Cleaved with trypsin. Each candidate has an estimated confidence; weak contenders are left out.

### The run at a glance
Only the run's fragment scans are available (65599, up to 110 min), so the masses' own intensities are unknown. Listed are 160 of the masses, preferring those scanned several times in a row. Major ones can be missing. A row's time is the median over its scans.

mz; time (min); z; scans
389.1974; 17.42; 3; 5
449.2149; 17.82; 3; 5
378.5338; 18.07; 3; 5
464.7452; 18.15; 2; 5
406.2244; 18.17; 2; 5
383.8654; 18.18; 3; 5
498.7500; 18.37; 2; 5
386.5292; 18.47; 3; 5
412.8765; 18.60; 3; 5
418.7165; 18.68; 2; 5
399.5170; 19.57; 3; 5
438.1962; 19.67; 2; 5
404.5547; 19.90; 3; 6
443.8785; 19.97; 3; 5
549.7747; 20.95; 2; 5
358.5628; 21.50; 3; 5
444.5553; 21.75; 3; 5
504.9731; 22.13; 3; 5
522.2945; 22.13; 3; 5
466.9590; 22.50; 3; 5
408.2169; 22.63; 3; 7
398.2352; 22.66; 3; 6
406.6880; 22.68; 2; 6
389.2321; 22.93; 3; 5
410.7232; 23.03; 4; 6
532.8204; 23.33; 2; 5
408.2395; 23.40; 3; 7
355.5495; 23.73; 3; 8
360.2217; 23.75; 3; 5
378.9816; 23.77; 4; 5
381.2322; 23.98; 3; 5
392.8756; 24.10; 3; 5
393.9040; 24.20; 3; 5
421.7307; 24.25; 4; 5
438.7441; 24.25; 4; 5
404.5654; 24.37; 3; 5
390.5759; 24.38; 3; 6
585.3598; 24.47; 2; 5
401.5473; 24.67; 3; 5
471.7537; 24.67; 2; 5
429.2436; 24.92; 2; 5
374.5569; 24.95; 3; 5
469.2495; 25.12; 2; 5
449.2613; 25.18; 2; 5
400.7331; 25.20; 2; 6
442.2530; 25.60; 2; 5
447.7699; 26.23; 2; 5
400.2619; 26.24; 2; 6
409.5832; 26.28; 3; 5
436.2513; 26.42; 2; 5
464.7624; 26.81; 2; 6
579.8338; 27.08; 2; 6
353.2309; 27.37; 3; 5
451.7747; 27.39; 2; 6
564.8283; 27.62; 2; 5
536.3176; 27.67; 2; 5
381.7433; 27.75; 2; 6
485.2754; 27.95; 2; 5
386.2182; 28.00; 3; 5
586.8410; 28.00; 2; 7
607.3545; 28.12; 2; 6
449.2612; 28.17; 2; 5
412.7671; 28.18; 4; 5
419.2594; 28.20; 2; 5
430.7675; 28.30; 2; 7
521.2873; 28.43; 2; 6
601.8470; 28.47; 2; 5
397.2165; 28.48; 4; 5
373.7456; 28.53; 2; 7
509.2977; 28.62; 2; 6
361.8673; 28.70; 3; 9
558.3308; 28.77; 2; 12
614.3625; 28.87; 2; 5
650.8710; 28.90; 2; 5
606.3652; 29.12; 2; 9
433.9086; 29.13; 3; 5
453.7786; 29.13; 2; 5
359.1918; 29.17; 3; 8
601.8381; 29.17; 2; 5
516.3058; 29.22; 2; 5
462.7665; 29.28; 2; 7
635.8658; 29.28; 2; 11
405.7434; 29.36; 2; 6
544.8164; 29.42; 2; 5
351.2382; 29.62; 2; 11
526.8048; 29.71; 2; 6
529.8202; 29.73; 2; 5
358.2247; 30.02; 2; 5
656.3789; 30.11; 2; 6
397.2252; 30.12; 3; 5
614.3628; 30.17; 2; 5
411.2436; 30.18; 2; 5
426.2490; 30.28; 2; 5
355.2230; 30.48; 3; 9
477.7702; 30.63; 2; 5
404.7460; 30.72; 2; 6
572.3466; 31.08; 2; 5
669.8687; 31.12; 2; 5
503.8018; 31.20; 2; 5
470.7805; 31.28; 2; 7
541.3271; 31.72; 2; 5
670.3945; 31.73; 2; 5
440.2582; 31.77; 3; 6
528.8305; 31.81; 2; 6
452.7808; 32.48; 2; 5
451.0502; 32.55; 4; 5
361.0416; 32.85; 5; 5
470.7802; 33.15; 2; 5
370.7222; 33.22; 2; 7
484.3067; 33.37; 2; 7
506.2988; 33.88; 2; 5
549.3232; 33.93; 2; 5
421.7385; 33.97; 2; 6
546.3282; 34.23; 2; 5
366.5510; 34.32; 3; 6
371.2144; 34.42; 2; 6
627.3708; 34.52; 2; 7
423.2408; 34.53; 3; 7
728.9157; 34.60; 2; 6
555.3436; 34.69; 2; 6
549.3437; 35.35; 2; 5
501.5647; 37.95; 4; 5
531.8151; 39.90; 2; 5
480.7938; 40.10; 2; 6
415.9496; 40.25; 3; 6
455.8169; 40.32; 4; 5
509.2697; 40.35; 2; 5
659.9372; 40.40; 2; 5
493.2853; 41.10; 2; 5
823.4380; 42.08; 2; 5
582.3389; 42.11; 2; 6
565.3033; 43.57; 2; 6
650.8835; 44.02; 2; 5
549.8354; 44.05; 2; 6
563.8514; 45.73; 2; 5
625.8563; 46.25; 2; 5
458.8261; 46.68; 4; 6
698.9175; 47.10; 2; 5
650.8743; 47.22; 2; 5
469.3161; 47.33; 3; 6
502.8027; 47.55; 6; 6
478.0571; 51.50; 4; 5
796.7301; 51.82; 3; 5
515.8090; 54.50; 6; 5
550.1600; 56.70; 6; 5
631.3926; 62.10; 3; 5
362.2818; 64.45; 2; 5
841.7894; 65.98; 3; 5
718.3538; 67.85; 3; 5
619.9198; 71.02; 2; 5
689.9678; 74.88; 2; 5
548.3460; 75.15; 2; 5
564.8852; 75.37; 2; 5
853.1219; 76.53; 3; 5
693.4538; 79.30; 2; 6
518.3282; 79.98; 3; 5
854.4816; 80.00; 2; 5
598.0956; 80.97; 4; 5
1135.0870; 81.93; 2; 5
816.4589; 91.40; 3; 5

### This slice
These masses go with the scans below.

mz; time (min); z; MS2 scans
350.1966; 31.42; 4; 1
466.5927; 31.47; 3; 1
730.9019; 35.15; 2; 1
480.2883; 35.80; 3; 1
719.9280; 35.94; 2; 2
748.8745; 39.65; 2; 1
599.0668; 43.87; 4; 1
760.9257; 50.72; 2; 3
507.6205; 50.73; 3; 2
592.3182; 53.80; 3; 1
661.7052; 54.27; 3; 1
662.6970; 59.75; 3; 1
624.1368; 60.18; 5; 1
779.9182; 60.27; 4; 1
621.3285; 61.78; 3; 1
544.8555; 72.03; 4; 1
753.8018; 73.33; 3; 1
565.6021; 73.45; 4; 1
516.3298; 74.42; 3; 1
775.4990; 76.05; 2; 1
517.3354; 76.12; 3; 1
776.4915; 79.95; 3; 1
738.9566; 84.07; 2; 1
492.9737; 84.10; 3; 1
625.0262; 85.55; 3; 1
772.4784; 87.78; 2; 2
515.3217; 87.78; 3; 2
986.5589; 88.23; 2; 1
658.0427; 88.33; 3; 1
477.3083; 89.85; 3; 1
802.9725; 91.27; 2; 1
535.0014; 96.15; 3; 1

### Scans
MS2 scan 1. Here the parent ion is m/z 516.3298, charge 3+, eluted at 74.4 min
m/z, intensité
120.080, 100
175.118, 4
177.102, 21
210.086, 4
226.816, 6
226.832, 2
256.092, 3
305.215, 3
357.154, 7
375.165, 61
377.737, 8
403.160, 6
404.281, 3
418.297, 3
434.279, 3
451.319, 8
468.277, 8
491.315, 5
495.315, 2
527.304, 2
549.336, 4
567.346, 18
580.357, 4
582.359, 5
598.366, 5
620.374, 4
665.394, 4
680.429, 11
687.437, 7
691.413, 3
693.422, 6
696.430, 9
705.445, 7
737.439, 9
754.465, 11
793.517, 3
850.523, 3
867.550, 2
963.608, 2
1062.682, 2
Explained peaks: y1 +R (175.118) | y6 (754.465) | y6++ (377.737) | y7 +L (867.550) | y7++ (434.279) | b1 +[TMTpro]-Y (468.277) | b2 +V (567.346) | b3 +I (680.429) | b4 +L (793.517) | y4-NH3 (527.304) | y6-NH3 (737.439) | y7-NH3 (850.523) | y8-NH3 (963.608) | y9-NH3 (1062.682) | b2-H2O (549.336) | internal PLVNR (580.357) | intact tag (305.215)
Sequence: [TMTpro]-YVILPLVNRR
Confidence in the match: high, 90%

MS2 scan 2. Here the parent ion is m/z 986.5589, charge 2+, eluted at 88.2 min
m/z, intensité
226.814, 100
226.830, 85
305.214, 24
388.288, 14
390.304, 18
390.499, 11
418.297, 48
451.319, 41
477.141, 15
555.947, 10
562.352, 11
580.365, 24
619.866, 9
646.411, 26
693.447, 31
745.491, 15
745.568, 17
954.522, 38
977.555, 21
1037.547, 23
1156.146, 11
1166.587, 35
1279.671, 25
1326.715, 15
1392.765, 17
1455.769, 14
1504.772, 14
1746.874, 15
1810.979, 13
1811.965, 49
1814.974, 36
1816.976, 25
Explained peaks: y1 +K[TMTpro] (451.319) | y2 +E (580.365) | y3 +L (693.447) | y8 (1326.715) | y9 +E (1455.769) | b1 +[TMTpro]-I (418.297) | b3 +VE (646.411) | b6 +FED (1037.547) | b7 +E (1166.587) | b8 +L (1279.671) | b9 +L (1392.765) | y2-H2O (562.352) | a1 (390.304) | parent-H2O++ (977.555) | intact tag (305.214)
Sequence: [TMTpro]-IVEFEDELLEK[TMTpro]
Confidence in the match: very high, 99%

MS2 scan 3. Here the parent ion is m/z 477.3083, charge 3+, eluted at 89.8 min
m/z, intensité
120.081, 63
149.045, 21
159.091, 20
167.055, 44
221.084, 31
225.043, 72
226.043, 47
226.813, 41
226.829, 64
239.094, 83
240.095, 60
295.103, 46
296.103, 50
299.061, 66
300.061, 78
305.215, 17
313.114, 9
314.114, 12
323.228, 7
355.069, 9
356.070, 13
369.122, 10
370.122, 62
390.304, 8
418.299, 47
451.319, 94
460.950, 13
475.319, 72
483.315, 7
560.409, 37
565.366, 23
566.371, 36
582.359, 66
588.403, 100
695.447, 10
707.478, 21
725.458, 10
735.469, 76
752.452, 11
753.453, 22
Explained peaks: y1 +K[TMTpro] (451.319) | y2 +M (582.359) | y3 +L (695.447) | b1 +[TMTpro]-L (418.299) | b2 +G (475.319) | b3 +L (588.403) | b4 +F (735.469) | a1 (390.304) | a3 (560.409) | a4 (707.478) | imm. F (120.081) | intact tag (305.215)
Sequence: [TMTpro]-LGLFLMK[TMTpro]
Confidence in the match: high, 90%

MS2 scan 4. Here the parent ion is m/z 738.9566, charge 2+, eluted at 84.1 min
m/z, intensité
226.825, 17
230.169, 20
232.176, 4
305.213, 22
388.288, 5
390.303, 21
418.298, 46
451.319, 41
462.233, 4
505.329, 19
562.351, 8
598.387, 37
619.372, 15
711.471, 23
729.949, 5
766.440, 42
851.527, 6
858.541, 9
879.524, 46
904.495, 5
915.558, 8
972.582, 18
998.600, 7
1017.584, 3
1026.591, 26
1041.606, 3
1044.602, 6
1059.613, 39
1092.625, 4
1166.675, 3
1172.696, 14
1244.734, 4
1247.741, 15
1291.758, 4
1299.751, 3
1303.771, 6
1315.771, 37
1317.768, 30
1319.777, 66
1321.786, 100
Explained peaks: y1 +K[TMTpro] (451.319) | y2 +F (598.387) | y3 +L (711.471) | y4 +F (858.541) | y5 +G (915.558) | y6 +G (972.582) | y7 +S (1059.613) | b1 +[TMTpro]-L (418.298) | b2 +S (505.329) | b3 +G (562.351) | b4 +G (619.372) | b5 +F (766.440) | b6 +L (879.524) | b7 +F (1026.591) | y7-H2O (1041.606) | a1 (390.303) | a6 (851.527) | a7 (998.600) | parent-H2O++ (729.949) | intact tag (305.213)
Sequence: [TMTpro]-LSGGFLFK[TMTpro]
Confidence in the match: very high, 99%

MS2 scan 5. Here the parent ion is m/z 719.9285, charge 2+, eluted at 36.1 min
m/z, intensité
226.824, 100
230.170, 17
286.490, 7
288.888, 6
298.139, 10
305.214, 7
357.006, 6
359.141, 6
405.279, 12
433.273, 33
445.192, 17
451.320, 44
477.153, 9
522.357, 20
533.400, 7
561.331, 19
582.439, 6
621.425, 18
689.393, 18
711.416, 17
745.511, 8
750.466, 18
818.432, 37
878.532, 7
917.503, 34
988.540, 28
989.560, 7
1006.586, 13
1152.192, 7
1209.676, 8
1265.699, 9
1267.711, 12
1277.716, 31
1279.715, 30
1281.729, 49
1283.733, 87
Explained peaks: y1 +K[TMTpro] (451.320) | y2 +A (522.357) | y3 +V (621.425) | y4 +E (750.466) | y5 +Q (878.532) | y6 +Q (1006.586) | b1 +[TMTpro]-Q (433.273) | b2 +Q (561.331) | b3 +Q (689.393) | b4 +E (818.432) | b5 +V (917.503) | b6 +A (988.540) | y6-NH3 (989.560) | a1 (405.279) | parent-NH3++ (711.416) | intact tag (305.214)
Sequence: [TMTpro]-QQQEVAK[TMTpro]
Confidence in the match: very high, 99%

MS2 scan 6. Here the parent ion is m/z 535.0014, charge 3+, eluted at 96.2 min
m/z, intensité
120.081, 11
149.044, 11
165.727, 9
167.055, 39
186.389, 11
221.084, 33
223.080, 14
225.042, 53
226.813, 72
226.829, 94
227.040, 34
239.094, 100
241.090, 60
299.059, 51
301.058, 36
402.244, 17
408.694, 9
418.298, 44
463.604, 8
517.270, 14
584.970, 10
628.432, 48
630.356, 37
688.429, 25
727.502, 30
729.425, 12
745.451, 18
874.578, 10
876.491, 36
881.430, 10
Explained peaks: y3 +NIR (402.244) | y4 +D (517.270) | y5 +L (630.356) | y6 +V (729.425) | y7 +F (876.491) | b1 +[TMTpro]-L (418.298) | b3 +PL (628.432) | b4 +V (727.502) | b5 +F (874.578) | imm. F (120.081)
Sequence: [TMTpro]-LPLVFVLDNIR
Confidence in the match: very high, 99%

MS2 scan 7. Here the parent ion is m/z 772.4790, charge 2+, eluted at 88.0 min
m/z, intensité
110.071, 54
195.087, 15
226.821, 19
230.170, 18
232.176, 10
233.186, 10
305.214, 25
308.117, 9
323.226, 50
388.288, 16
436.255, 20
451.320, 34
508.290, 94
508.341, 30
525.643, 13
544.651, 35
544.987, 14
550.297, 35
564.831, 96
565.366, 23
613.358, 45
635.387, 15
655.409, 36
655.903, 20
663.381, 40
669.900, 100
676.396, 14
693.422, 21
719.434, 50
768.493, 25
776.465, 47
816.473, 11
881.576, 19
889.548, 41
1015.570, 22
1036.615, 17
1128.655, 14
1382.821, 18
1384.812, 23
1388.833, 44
Explained peaks: y1 +K[TMTpro] (451.320) | y2 +G (508.341) | y3 +F (655.409) | y4 +L (768.493) | y5 +L (881.576) | b1 +[TMTpro]-M (436.255) | b2 +N (550.297) | b3 +I (663.381) | b4 +L (776.465) | b5 +L (889.548) | b6 +F (1036.615) | a3 (635.387) | intact tag (305.214)
Sequence: [TMTpro]-MNILLFGK[TMTpro]
Confidence in the match: very high, 99%

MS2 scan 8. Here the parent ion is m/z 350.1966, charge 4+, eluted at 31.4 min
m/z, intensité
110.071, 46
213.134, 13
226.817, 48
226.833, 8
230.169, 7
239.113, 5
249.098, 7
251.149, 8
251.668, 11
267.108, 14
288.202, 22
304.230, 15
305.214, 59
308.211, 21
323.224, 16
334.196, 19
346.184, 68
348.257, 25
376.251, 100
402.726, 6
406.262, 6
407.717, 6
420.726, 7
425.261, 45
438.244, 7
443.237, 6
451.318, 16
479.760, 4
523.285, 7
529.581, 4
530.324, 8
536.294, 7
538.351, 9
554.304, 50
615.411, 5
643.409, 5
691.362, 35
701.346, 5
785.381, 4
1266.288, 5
Explained peaks: y2 +IR (288.202) | y3 +H (425.261) | y3++ (213.134) | y4 +E (554.304) | y5 +H (691.362) | y5++ (346.184) | y6++ +I (402.726) | y7++ +A (438.244) | b1 +[TMTpro]-A (376.251) | b2 +M[Oxidation] (523.285) | y4-H2O (536.294) | b3-CH4SO (530.324) | b4-CH4SO (643.409) | a1 (348.257) | parent-CH4SO++++ (334.196) | internal HE-CO (239.113) | internal HE-H2O (249.098) | internal IH (251.149) | internal HE (267.108) | imm. H (110.071) | intact tag (305.214)
Sequence: [TMTpro]-AM[Oxidation]AIHEHIR
Confidence in the match: very high, 99%

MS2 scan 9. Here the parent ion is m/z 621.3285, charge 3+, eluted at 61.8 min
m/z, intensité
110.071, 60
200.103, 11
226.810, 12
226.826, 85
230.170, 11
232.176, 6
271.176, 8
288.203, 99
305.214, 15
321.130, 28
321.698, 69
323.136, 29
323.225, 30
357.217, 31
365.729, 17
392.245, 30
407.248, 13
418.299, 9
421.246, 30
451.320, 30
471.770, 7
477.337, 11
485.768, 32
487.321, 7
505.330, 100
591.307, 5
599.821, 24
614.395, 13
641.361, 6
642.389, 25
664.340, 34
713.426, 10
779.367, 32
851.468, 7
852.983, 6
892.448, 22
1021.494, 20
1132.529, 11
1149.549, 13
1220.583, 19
Explained peaks: y2 +IR (288.203) | y5 +FND (664.340) | y6 +D (779.367) | y7 +I (892.448) | y8 +E (1021.494) | y9 +Q (1149.549) | y10 +A (1220.583) | b1 +[TMTpro]-S (392.245) | b2 +L (505.330) | b3 +H (642.389) | b3++ (321.698) | b4 +A (713.426) | b4++ (357.217) | b5++ +Q (421.246) | b6++ +E (485.768) | b8++ +ID (599.821) | y2-NH3 (271.176) | y9-NH3 (1132.529) | b2-H2O (487.321) | b8-NH3++ (591.307) | a2 (477.337) | a3 (614.395) | internal AQ (200.103) | imm. H (110.071) | intact tag (305.214)
Sequence: [TMTpro]-SLHAQEIDFNDIR
Confidence in the match: very high, 99%

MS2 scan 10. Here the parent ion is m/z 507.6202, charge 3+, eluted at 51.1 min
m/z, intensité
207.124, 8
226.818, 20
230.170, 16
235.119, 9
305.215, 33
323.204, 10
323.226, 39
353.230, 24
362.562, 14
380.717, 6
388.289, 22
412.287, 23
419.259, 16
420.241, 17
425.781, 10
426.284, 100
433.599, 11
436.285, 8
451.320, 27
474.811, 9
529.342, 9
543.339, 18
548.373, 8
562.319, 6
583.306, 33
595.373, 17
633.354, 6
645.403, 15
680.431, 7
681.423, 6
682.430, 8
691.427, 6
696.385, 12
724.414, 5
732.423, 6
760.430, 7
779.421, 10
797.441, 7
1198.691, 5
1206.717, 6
Explained peaks: y1 +K[TMTpro] (451.320) | y3 +SG (595.373) | y4 +E (724.414) | b1 +[TMTpro]-N[Deamidated] (420.241) | b2 +Y (583.306) | b3 +I (696.385) | b4 +T (797.441) | b4-H2O (779.421) | intact tag (305.215)
Sequence: [TMTpro]-N[Deamidated]YITESGK[TMTpro]
Confidence in the match: very high, 98%

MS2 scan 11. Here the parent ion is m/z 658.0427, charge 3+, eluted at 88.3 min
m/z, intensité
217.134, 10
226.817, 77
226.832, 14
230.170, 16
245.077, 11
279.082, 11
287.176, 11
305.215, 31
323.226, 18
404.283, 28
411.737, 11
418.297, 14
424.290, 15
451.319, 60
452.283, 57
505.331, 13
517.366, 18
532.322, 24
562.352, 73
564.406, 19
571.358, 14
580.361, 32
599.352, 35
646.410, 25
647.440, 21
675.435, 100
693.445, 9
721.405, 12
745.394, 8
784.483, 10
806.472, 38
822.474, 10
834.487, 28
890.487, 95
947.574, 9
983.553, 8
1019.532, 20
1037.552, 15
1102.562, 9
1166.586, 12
Same neutral mass as scan 2, at another charge and at about the same time. Shared peaks include scan 2's b1, b3, b6, b7, y1, y2 and y3.
Explained peaks: y1 +K[TMTpro] (451.319) | y2 +E (580.361) | y3 +L (693.445) | b1 +[TMTpro]-I (418.297) | b2 +V (517.366) | b3 +E (646.410) | b6 +FED (1037.552) | b7 +E (1166.586) | y2-H2O (562.352) | y3-H2O (675.435) | b6-H2O (1019.532) | intact tag (305.215)
Sequence: [TMTpro]-IVEFEDELLEK[TMTpro]
Confidence in the match: very high, 99%

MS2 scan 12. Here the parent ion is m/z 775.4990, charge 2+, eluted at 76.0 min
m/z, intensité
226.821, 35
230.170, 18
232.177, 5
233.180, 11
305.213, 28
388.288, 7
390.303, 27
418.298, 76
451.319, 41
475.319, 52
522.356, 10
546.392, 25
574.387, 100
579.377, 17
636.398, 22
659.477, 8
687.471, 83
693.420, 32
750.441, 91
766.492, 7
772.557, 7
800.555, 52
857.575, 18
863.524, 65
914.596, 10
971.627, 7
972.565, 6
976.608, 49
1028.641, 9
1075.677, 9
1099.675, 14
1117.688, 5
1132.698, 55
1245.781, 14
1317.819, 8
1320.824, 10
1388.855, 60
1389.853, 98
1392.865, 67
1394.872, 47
Explained peaks: y1 +K[TMTpro] (451.319) | y2 +A (522.356) | y3 +G (579.377) | y4 +G (636.398) | y5 +G (693.420) | y6 +G (750.441) | y7 +L (863.524) | y8 +I (976.608) | y9 +V (1075.677) | y10 +G (1132.698) | b1 +[TMTpro]-I (418.298) | b2 +G (475.319) | b3 +V (574.387) | b4 +I (687.471) | b5 +L (800.555) | b6 +G (857.575) | b7 +G (914.596) | b8 +G (971.627) | b9 +G (1028.641) | b10 +A (1099.675) | a1 (390.303) | a3 (546.392) | a4 (659.477) | a5 (772.557) | parent-H2O++ (766.492) | intact tag (305.213)
Sequence: [TMTpro]-IGVILGGGGAK[TMTpro]
Confidence in the match: very high, 99%

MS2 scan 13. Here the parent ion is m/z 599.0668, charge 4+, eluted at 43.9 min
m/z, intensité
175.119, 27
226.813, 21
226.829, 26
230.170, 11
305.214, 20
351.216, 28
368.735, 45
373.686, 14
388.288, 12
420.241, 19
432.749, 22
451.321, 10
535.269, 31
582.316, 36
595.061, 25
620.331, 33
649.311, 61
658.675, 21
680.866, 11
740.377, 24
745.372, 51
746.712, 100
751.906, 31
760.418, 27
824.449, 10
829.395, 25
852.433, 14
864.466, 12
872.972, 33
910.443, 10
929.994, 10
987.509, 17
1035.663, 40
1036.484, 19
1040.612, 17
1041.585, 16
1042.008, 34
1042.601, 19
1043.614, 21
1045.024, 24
Explained peaks: y1 +R (175.119) | y3++ +K[TMTpro]E (368.735) | y10++ (760.418) | y11++ +Q (824.449) | y12++ +P (872.972) | y12+++ (582.316) | y13++ +N (929.994) | y13+++ (620.331) | y14++ +D (987.509) | y14+++ (658.675) | b1 +[TMTpro]-N[Deamidated] (420.241) | b2 +D (535.269) | b3 +N (649.311) | b12++ (829.395) | b14+++ +K[TMTpro]E (740.377) | y8-NH3++ (680.866) | y10-NH3++ (751.906) | y12-NH3++ (864.466) | intact tag (305.214)
Sequence: [TMTpro]-N[Deamidated]DNPQAASRPWDK[TMTpro]ER
Confidence in the match: very high, 99%

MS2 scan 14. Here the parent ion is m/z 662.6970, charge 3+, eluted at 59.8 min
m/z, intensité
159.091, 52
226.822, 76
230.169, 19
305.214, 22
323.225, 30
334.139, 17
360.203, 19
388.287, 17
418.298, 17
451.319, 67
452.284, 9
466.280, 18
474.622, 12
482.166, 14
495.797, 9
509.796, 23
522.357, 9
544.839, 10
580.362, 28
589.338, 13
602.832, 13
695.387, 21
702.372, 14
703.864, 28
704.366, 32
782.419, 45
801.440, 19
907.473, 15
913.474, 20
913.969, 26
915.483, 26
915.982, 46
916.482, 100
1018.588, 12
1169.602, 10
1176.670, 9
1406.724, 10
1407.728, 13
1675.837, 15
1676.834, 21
Explained peaks: y1 +K[TMTpro] (451.319) | y2 +E (580.362) | y3 +D (695.387) | y4 +S (782.419) | b3++ +[TMTpro]-REE (360.203) | b5++ +VL (466.280) | b6 +S (1018.588) | b6++ (509.796) | b7++ +W (602.832) | b9 +SD (1406.724) | b9++ (703.864) | b3-NH3 (702.372) | b4-NH3 (801.440) | imm. W (159.091) | intact tag (305.214) | b9++ isotope (704.366) | b9 isotope (1407.728)
Sequence: [TMTpro]-REEVLSWSDEK[TMTpro]
Confidence in the match: very high, 99%

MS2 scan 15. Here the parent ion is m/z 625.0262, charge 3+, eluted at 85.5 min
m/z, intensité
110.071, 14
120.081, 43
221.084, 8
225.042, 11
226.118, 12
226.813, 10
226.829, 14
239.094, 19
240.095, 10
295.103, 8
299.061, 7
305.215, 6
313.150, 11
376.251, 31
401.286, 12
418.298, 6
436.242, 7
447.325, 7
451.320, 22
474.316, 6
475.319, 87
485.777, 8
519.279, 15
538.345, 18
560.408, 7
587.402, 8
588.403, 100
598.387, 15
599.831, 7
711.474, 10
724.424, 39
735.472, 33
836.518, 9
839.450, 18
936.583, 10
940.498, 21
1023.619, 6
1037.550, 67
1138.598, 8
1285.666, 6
Explained peaks: y3 +LLR (401.286) | y4 +H (538.345) | y5 +W (724.424) | y6 +D (839.450) | y7 +T (940.498) | y8 +P (1037.550) | y8++ (519.279) | y9 +T (1138.598) | y10 +F (1285.666) | b1 +[TMTpro]-A (376.251) | b2 +V (475.319) | b3 +I (588.403) | b4 +F (735.472) | b5 +T (836.518) | a2 (447.325) | a3 (560.408) | imm. H (110.071) | imm. F (120.081) | intact tag (305.215)
Sequence: [TMTpro]-AVIFTPTDWHLLR
Confidence in the match: very high, 99%

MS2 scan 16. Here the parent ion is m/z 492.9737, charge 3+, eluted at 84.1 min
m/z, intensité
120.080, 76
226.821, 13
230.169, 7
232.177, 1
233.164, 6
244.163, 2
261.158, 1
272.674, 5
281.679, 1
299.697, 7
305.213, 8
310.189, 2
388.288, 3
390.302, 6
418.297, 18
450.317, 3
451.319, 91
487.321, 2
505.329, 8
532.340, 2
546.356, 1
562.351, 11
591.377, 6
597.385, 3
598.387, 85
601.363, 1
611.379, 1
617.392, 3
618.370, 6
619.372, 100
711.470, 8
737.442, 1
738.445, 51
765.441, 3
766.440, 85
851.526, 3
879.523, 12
The same neutral mass as scan 4, at another charge and at about the same time. Shared peaks include that scan's b2, b3, b4, b5, b6, y1, y2 and y3.
Explained peaks: y1 +K[TMTpro] (451.319) | y2 +F (598.387) | y2++ (299.697) | y3 +L (711.470) | b1 +[TMTpro]-L (418.297) | b2 +S (505.329) | b3 +G (562.351) | b4 +G (619.372) | b5 +F (766.440) | b6 +L (879.523) | b2-H2O (487.321) | b4-H2O (601.363) | a1 (390.302) | a4 (591.377) | a5 (738.445) | a6 (851.526) | internal FL-CO (233.164) | internal FL (261.158) | imm. F (120.080) | intact tag (305.213)
Sequence: [TMTpro]-LSGGFLFK[TMTpro]
Confidence in the match: very high, 99%

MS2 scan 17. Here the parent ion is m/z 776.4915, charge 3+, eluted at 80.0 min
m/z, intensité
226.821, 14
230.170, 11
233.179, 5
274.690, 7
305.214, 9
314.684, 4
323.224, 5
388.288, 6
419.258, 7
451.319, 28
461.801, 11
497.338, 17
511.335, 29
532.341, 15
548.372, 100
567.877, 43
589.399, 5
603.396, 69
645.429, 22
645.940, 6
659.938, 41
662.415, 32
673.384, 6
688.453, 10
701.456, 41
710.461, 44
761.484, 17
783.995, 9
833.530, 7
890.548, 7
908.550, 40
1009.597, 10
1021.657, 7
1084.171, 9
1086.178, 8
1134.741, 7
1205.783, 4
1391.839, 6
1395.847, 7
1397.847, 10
Explained peaks: y1 +K[TMTpro] (451.319) | y2 +P (548.372) | y2++ (274.690) | y3 +N (662.415) | y4 +V (761.484) | y5 +F (908.550) | y6 +T (1009.597) | b3++ +[TMTpro]-K[TMTpro]QG (461.801) | b4 +V (1021.657) | b4++ (511.335) | b5 +L (1134.741) | b5++ (567.877) | b6 +A (1205.783) | b6++ (603.396) | b7++ +L (659.938) | b8++ +T (710.461) | b9++ +F (783.995) | b10++ +V (833.530) | b11++ +N (890.548) | b8-H2O++ (701.456) | intact tag (305.214)
Sequence: [TMTpro]-K[TMTpro]QGVLALTFVNPK[TMTpro]
Confidence in the match: very high, 99%

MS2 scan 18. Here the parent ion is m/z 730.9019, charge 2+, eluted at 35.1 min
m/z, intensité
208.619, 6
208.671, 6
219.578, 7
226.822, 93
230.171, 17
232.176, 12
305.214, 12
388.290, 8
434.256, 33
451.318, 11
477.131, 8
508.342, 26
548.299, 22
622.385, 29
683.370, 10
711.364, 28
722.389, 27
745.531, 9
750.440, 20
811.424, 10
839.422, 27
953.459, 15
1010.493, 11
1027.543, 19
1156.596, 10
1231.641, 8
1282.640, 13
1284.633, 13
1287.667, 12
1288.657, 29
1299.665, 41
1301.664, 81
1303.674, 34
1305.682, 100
Explained peaks: y1 +K[TMTpro] (451.318) | y2 +G (508.342) | y3 +N (622.385) | y4 +Q (750.440) | y6 +NY (1027.543) | b1 +[TMTpro]-E (434.256) | b2 +N (548.299) | b3 +Y (711.364) | b4 +Q (839.422) | b5 +N (953.459) | b6 +G (1010.493) | a3 (683.370) | a4 (811.424) | parent-NH3++ (722.389) | intact tag (305.214)
Sequence: [TMTpro]-ENYQNGK[TMTpro]
Confidence in the match: very high, 99%

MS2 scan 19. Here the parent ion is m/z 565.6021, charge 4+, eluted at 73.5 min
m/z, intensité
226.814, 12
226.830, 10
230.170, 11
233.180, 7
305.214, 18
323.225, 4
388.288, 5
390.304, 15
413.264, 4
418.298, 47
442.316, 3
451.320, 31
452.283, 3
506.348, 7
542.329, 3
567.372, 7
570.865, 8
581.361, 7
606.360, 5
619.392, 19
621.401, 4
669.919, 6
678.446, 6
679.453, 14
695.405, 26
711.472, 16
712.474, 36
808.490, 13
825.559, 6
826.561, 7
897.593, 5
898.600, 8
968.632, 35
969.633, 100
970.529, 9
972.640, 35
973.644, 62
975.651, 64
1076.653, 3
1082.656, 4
Explained peaks: y1 +K[TMTpro] (451.320) | y2++ +K[TMTpro] (442.316) | y3++ +Q (506.348) | y4++ +E (570.865) | y5++ +P (619.392) | y5+++ (413.264) | y6++ +T (669.919) | b1 +[TMTpro]-I (418.298) | b2 +Y (581.361) | b3 +N (695.405) | b4 +I (808.490) | a1 (390.304) | intact tag (305.214)
Sequence: [TMTpro]-IYNILTPEQK[TMTpro]K[TMTpro]
Confidence in the match: very high, 99%

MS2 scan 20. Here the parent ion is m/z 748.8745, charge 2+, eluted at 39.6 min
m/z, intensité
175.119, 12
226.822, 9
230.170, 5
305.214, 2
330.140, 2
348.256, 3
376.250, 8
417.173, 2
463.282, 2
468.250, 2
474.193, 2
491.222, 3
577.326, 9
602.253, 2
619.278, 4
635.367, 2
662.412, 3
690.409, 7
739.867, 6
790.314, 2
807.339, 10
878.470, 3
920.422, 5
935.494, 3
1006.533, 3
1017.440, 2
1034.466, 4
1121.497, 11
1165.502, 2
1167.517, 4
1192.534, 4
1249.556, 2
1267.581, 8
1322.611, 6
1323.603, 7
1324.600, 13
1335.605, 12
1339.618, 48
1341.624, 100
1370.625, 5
Explained peaks: y1 +R (175.119) | y5 (491.222) | y7 +GA (619.278) | y9 +GM (807.339) | y10 +I (920.422) | y11 +N (1034.466) | y12 +S (1121.497) | b1 +[TMTpro]-A (376.250) | b2 +S (463.282) | b3 +N (577.326) | b4 +I (690.409) | b6 +GM (878.470) | b7 +G (935.494) | b8 +A (1006.533) | y3-NH3 (330.140) | y4-NH3 (417.173) | y5-NH3 (474.193) | y7-NH3 (602.253) | y9-NH3 (790.314) | y11-NH3 (1017.440) | a1 (348.256) | a4 (662.412) | parent-H2O++ (739.867) | intact tag (305.214)
Sequence: [TMTpro]-ASNIGMGAGSGDR
Confidence in the match: very high, 99%

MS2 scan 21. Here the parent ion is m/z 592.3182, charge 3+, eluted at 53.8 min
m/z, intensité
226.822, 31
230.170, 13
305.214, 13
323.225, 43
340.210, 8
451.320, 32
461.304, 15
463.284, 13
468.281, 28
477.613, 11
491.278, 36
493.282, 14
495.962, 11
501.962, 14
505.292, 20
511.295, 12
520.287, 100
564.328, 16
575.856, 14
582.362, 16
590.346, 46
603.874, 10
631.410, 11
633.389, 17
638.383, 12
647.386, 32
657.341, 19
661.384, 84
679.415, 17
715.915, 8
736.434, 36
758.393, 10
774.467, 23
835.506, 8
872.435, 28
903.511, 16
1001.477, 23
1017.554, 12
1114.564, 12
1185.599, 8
Explained peaks: y4 (520.287) | y5 +H (657.341) | y6 +T (758.393) | y7 +N (872.435) | y8 +E (1001.477) | y9 +L (1114.564) | y10 +A (1185.599) | b2 +[TMTpro]-GE (491.278) | b3 +V (590.346) | b4 +A (661.384) | b5 +L (774.467) | b6 +E (903.511) | b7 +N (1017.554) | a2 (463.284) | a4 (633.389) | intact tag (305.214)
Sequence: [TMTpro]-GEVALENTHPFTR
Confidence in the match: very high, 99%

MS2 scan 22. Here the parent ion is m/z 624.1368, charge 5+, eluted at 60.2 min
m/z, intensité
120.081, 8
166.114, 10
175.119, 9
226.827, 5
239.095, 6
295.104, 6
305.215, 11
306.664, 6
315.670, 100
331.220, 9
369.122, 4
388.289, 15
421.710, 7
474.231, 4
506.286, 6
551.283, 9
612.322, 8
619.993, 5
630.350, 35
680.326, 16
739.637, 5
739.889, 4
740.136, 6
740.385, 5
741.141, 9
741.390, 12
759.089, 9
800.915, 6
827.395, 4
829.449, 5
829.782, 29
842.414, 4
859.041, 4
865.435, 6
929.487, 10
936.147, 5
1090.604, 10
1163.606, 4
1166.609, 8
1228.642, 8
Explained peaks: y1 +R (175.119) | y2 +R (331.220) | y2++ (166.114) | y5++ +PSD (315.670) | y7 +PD (842.414) | y7++ (421.710) | y10+++ +ELK[TMTpro] (506.286) | y13++ +PED (929.487) | y13+++ (619.993) | b2 +[TMTpro]-MD (551.283) | b3 +E (680.326) | b4 +F (827.395) | b5++ +K[TMTpro] (630.350) | b8++ +PED (800.915) | b9++ +E (865.435) | b11+++ +LK[TMTpro] (759.089) | b13+++ +PD (829.782) | y5-H2O (612.322) | y5-H2O++ (306.664) | imm. F (120.081) | intact tag (305.215)
Sequence: [TMTpro]-MDEFK[TMTpro]PEDELK[TMTpro]PDPSDRR
Confidence in the match: very high, 99%

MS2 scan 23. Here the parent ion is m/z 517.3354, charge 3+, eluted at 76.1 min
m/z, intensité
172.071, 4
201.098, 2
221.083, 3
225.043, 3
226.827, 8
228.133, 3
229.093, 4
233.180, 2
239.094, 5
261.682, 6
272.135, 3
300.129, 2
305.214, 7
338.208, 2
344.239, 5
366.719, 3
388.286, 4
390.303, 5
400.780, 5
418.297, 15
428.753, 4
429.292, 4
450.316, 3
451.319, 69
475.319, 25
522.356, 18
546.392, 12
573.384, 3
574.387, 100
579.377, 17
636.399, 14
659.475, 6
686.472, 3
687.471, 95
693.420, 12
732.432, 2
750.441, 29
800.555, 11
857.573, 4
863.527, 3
The same neutral mass as scan 12, at another charge and at about the same time. Shared peaks include that scan's b6, y1, y2, y3, y4, y5, y6 and y7.
Explained peaks: y1 +K[TMTpro] (451.319) | y2 +A (522.356) | y2++ (261.682) | y3 +G (579.377) | y4 +G (636.399) | y5 +G (693.420) | y6 +G (750.441) | y7 +L (863.527) | b1 +[TMTpro]-I (418.297) | b2 +G (475.319) | b3 +V (574.387) | b4 +I (687.471) | b5 +L (800.555) | b6 +G (857.573) | a1 (390.303) | a3 (546.392) | a4 (659.475) | internal GGG (172.071) | internal LGG (228.133) | internal GGGG (229.093) | intact tag (305.214)
Sequence: [TMTpro]-IGVILGGGGAK[TMTpro]
Confidence in the match: very high, 99%

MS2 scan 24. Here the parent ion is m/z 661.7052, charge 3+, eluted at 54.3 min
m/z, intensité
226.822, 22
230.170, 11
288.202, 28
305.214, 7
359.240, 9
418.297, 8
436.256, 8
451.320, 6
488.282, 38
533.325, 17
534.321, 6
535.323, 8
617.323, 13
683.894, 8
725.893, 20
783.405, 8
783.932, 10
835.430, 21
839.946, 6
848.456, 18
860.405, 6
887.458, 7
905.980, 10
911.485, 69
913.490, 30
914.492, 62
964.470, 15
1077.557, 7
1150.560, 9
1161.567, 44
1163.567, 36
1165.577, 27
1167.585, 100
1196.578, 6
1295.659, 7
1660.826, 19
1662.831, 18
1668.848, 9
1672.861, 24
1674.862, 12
Explained peaks: y2 +IR (288.202) | y5 +AEE (617.323) | y7 +NE (860.405) | y10++ +SAK[TMTpro] (725.893) | y11++ +D (783.405) | b1 +[TMTpro]-L (418.297) | b2 +D (533.325) | b7++ (683.894) | b9++ +AE (783.932) | b10++ +E (848.456) | b10-NH3++ (839.946) | intact tag (305.214)
Sequence: [TMTpro]-LDSAK[TMTpro]NEAEEIR
Confidence in the match: very high, 98%
Probable second peptide in the scan: [TMTpro]-MVNADELAR (2+, m/z 661.86): y3 (359.240) | y4 (488.282) | b2 (535.323) | b5 (835.430) | y8 (887.458) | b6 (964.470) | b7 (1077.557)

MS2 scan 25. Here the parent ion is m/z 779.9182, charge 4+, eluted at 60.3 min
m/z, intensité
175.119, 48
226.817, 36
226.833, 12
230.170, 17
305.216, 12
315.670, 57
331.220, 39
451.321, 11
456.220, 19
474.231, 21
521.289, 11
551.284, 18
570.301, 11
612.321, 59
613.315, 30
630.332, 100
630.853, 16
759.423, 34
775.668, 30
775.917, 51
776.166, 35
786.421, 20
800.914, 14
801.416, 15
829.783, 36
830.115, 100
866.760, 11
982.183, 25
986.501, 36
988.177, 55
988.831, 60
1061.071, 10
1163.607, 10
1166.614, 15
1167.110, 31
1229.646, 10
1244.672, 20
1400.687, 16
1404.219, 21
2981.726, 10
The same neutral mass as scan 22, in a different charge state and at about the same time. The peaks in common include scan 22's b2, b8++, b13+++, y1, y2 and y5++.
Explained peaks: y1 +R (175.119) | y2 +R (331.220) | y5 +PSD (630.332) | y5++ (315.670) | b2 +[TMTpro]-MD (551.284) | b8++ (800.914) | b13+++ (829.783) | y5-H2O (612.321) | parent-NH3++++ (775.668) | internal PSDR (456.220) | intact tag (305.216) | parent-NH3++++ isotope (775.917) | parent-NH3++++ 2nd isotope (776.166) | b8++ isotope (801.416) | b13+++ isotope (830.115)
Sequence: [TMTpro]-MDEFK[TMTpro]PEDELK[TMTpro]PDPSDRR
Confidence in the match: high, 90%

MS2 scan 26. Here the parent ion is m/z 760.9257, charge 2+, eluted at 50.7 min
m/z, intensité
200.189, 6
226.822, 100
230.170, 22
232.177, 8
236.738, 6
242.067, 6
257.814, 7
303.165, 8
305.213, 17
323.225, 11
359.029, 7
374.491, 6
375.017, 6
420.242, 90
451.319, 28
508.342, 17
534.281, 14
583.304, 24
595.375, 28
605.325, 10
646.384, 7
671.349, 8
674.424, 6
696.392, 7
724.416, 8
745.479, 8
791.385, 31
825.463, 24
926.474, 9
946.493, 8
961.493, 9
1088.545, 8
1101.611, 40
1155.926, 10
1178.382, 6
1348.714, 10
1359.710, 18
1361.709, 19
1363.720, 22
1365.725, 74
The same neutral mass as scan 10, in a different charge state and at about the same time. Shared peaks include that scan's b1, b2, b3, y1, y3 and y4.
Explained peaks: y1 +K[TMTpro] (451.319) | y2 +G (508.342) | y3 +S (595.375) | y4 +E (724.416) | y5 +T (825.463) | y7 +YI (1101.611) | b1 +[TMTpro]-N[Deamidated] (420.242) | b2 +Y (583.304) | b3 +I (696.392) | b5 +TE (926.474) | intact tag (305.213)
Sequence: [TMTpro]-N[Deamidated]YITESGK[TMTpro]
Confidence in the match: very high, 99%

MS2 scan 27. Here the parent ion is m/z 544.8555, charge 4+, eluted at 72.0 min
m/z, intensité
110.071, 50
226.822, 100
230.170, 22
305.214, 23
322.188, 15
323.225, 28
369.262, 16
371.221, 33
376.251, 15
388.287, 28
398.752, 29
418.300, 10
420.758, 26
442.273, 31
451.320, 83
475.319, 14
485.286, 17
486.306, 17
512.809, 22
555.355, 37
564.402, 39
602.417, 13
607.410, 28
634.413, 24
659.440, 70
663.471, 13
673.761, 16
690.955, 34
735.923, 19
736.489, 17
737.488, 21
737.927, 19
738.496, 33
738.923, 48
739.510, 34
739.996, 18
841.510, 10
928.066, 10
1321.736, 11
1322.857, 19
Explained peaks: y1 +K[TMTpro] (451.320) | y3 +GV (607.410) | y6++ +DK[TMTpro]L (634.413) | y7++ +L (690.955) | b2 +[TMTpro]-VA (475.319) | b4 +AL (659.440) | b5++ +H (398.752) | b7++ +LD (512.809) | b8+++ +K[TMTpro] (486.306) | internal ALH (322.188) | imm. H (110.071) | intact tag (305.214)
Sequence: [TMTpro]-VAALHLDK[TMTpro]LGVK[TMTpro]
Confidence in the match: high, 95%

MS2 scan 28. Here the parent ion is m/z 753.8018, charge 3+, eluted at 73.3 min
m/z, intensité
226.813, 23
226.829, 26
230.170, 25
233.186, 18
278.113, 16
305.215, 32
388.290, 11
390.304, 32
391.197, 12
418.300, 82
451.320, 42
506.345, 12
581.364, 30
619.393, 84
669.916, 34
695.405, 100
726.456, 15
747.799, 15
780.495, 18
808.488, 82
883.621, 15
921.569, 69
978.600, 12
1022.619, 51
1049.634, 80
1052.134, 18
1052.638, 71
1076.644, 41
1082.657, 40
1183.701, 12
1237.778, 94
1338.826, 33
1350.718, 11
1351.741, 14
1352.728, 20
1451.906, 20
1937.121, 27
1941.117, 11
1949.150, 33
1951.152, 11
Same neutral mass as scan 19, in a different charge state and at about the same time. The peaks in common include scan 19's b1, b2, b3, b4, y1, y3++, y5++ and y6++.
Explained peaks: y1 +K[TMTpro] (451.320) | y2 +K[TMTpro] (883.621) | y3++ +Q (506.345) | y5 +PE (1237.778) | y5++ (619.393) | y6 +T (1338.826) | y6++ (669.916) | y7 +L (1451.906) | y7++ (726.456) | b1 +[TMTpro]-I (418.300) | b2 +Y (581.364) | b3 +N (695.405) | b4 +I (808.488) | b5 +L (921.569) | b6 +T (1022.619) | a1 (390.304) | a4 (780.495) | parent-H2O+++ (747.799) | internal YN (278.113) | internal YNI (391.197) | intact tag (305.215)
Sequence: [TMTpro]-IYNILTPEQK[TMTpro]K[TMTpro]
Confidence in the match: very high, 99%

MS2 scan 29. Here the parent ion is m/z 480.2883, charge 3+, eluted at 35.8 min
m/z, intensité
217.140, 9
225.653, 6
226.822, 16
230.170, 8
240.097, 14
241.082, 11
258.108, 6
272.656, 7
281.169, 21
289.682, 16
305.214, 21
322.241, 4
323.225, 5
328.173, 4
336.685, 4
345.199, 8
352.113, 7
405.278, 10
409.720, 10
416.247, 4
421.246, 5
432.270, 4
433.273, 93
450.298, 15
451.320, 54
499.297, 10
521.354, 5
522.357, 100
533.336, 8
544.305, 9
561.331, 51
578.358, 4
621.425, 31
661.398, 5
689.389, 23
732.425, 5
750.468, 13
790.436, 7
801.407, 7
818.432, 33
Same neutral mass as scan 5, at another charge and at about the same time. The peaks in common include that scan's b1, b2, b3, b4, y1, y2, y3 and y4.
Explained peaks: y1 +K[TMTpro] (451.320) | y2 +A (522.357) | y3 +V (621.425) | y4 +E (750.468) | b1 +[TMTpro]-Q (433.273) | b2 +Q (561.331) | b3 +Q (689.389) | b4 +E (818.432) | b2-NH3 (544.305) | b4-NH3 (801.407) | a1 (405.278) | a2 (533.336) | a3 (661.398) | a4 (790.436) | internal QE-H2O (240.097) | internal QE (258.108) | intact tag (305.214)
Sequence: [TMTpro]-QQQEVAK[TMTpro]
Confidence in the match: very high, 99%

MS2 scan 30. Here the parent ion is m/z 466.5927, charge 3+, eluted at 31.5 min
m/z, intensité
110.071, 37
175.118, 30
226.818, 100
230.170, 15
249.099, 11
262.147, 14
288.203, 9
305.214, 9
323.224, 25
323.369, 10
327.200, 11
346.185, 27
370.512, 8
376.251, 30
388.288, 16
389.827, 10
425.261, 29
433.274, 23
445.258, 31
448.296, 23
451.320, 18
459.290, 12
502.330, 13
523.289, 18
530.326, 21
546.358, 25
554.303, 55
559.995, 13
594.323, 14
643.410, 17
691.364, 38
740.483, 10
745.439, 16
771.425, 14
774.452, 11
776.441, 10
The same neutral mass as scan 8, in a different charge state and at about the same time. Recurring here: that scan's b1, b2, y2, y3, y4, y5 and y5++.
Explained peaks: y1 +R (175.118) | y2 +I (288.203) | y3 +H (425.261) | y4 +E (554.303) | y5 +H (691.364) | y5++ (346.185) | b1 +[TMTpro]-A (376.251) | b2 +M[Oxidation] (523.289) | b3 +A (594.323) | b2-CH4SO (459.290) | b3-CH4SO (530.326) | b4-CH4SO (643.410) | parent-CH4SO+++ (445.258) | imm. H (110.071) | intact tag (305.214)
Sequence: [TMTpro]-AM[Oxidation]AIHEHIR
Confidence in the match: very high, 99%

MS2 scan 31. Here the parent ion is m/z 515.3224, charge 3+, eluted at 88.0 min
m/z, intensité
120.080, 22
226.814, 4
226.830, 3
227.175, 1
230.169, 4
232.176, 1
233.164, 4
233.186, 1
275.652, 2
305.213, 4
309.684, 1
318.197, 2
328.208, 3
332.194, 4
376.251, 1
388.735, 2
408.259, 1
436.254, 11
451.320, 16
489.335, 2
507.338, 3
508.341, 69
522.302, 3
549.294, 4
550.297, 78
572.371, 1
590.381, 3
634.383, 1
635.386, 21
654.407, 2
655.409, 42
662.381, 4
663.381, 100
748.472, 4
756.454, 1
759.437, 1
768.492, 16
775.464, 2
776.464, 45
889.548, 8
Same neutral mass as scan 7, in a different charge state and at about the same time. The peaks in common include that scan's b2, b3, b4, b5, y1, y2, y3 and y4.
Explained peaks: y1 +K[TMTpro] (451.320) | y2 +G (508.341) | y3 +F (655.409) | y3++ (328.208) | y4 +L (768.492) | b1 +[TMTpro]-M (436.254) | b2 +N (550.297) | b3 +I (663.381) | b4 +L (776.464) | b5 +L (889.548) | b4-NH3 (759.437) | a1 (408.259) | a2 (522.302) | a3 (635.386) | a4 (748.472) | internal IL (227.175) | imm. F (120.080) | intact tag (305.213)
Sequence: [TMTpro]-MNILLFGK[TMTpro]
Confidence in the match: very high, 99%

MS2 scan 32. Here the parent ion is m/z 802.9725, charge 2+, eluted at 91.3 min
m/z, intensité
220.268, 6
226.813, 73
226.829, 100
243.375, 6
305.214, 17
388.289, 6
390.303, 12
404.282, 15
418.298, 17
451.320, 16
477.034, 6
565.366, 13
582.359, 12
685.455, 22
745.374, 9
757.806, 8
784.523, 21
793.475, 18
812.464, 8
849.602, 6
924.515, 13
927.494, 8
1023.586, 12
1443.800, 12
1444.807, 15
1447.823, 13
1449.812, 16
Explained peaks: y1 +K[TMTpro] (451.320) | y2 +M (582.359) | y4 +MV (812.464) | y5 +D (927.494) | b1 +[TMTpro]-I (418.298) | b2 +F (565.366) | b4 +LD (793.475) | b5 +M (924.515) | b6 +V (1023.586) | a1 (390.303) | intact tag (305.214)
Sequence: [TMTpro]-IFLDMVMK[TMTpro]
Confidence in the match: very high, 99%

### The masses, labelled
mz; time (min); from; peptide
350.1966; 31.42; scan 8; [TMTpro]-AM[Oxidation]AIHEHIR
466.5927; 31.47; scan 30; [TMTpro]-AM[Oxidation]AIHEHIR
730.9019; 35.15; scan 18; [TMTpro]-ENYQNGK[TMTpro]
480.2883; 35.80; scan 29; [TMTpro]-QQQEVAK[TMTpro]
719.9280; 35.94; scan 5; [TMTpro]-QQQEVAK[TMTpro]
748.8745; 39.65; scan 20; [TMTpro]-ASNIGMGAGSGDR
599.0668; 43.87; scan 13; [TMTpro]-N[Deamidated]DNPQAASRPWDK[TMTpro]ER
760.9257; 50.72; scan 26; [TMTpro]-N[Deamidated]YITESGK[TMTpro]
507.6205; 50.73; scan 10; [TMTpro]-N[Deamidated]YITESGK[TMTpro]
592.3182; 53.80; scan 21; [TMTpro]-GEVALENTHPFTR
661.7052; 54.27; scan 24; [TMTpro]-LDSAK[TMTpro]NEAEEIR
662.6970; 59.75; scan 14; [TMTpro]-REEVLSWSDEK[TMTpro]
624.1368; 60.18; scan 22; [TMTpro]-MDEFK[TMTpro]PEDELK[TMTpro]PDPSDRR
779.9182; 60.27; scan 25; [TMTpro]-MDEFK[TMTpro]PEDELK[TMTpro]PDPSDRR
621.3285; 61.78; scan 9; [TMTpro]-SLHAQEIDFNDIR
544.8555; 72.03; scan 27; [TMTpro]-VAALHLDK[TMTpro]LGVK[TMTpro]
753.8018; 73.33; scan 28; [TMTpro]-IYNILTPEQK[TMTpro]K[TMTpro]
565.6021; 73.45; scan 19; [TMTpro]-IYNILTPEQK[TMTpro]K[TMTpro]
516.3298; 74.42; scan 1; [TMTpro]-YVILPLVNRR
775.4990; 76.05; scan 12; [TMTpro]-IGVILGGGGAK[TMTpro]
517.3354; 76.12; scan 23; [TMTpro]-IGVILGGGGAK[TMTpro]
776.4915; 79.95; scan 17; [TMTpro]-K[TMTpro]QGVLALTFVNPK[TMTpro]
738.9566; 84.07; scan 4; [TMTpro]-LSGGFLFK[TMTpro]
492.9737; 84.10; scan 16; [TMTpro]-LSGGFLFK[TMTpro]
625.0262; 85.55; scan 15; [TMTpro]-AVIFTPTDWHLLR
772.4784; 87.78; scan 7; [TMTpro]-MNILLFGK[TMTpro]
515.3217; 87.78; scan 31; [TMTpro]-MNILLFGK[TMTpro]
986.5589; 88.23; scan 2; [TMTpro]-IVEFEDELLEK[TMTpro]
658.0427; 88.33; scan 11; [TMTpro]-IVEFEDELLEK[TMTpro]
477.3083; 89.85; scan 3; [TMTpro]-LGLFLMK[TMTpro]
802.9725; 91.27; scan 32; [TMTpro]-IFLDMVMK[TMTpro]
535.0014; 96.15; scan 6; [TMTpro]-LPLVFVLDNIR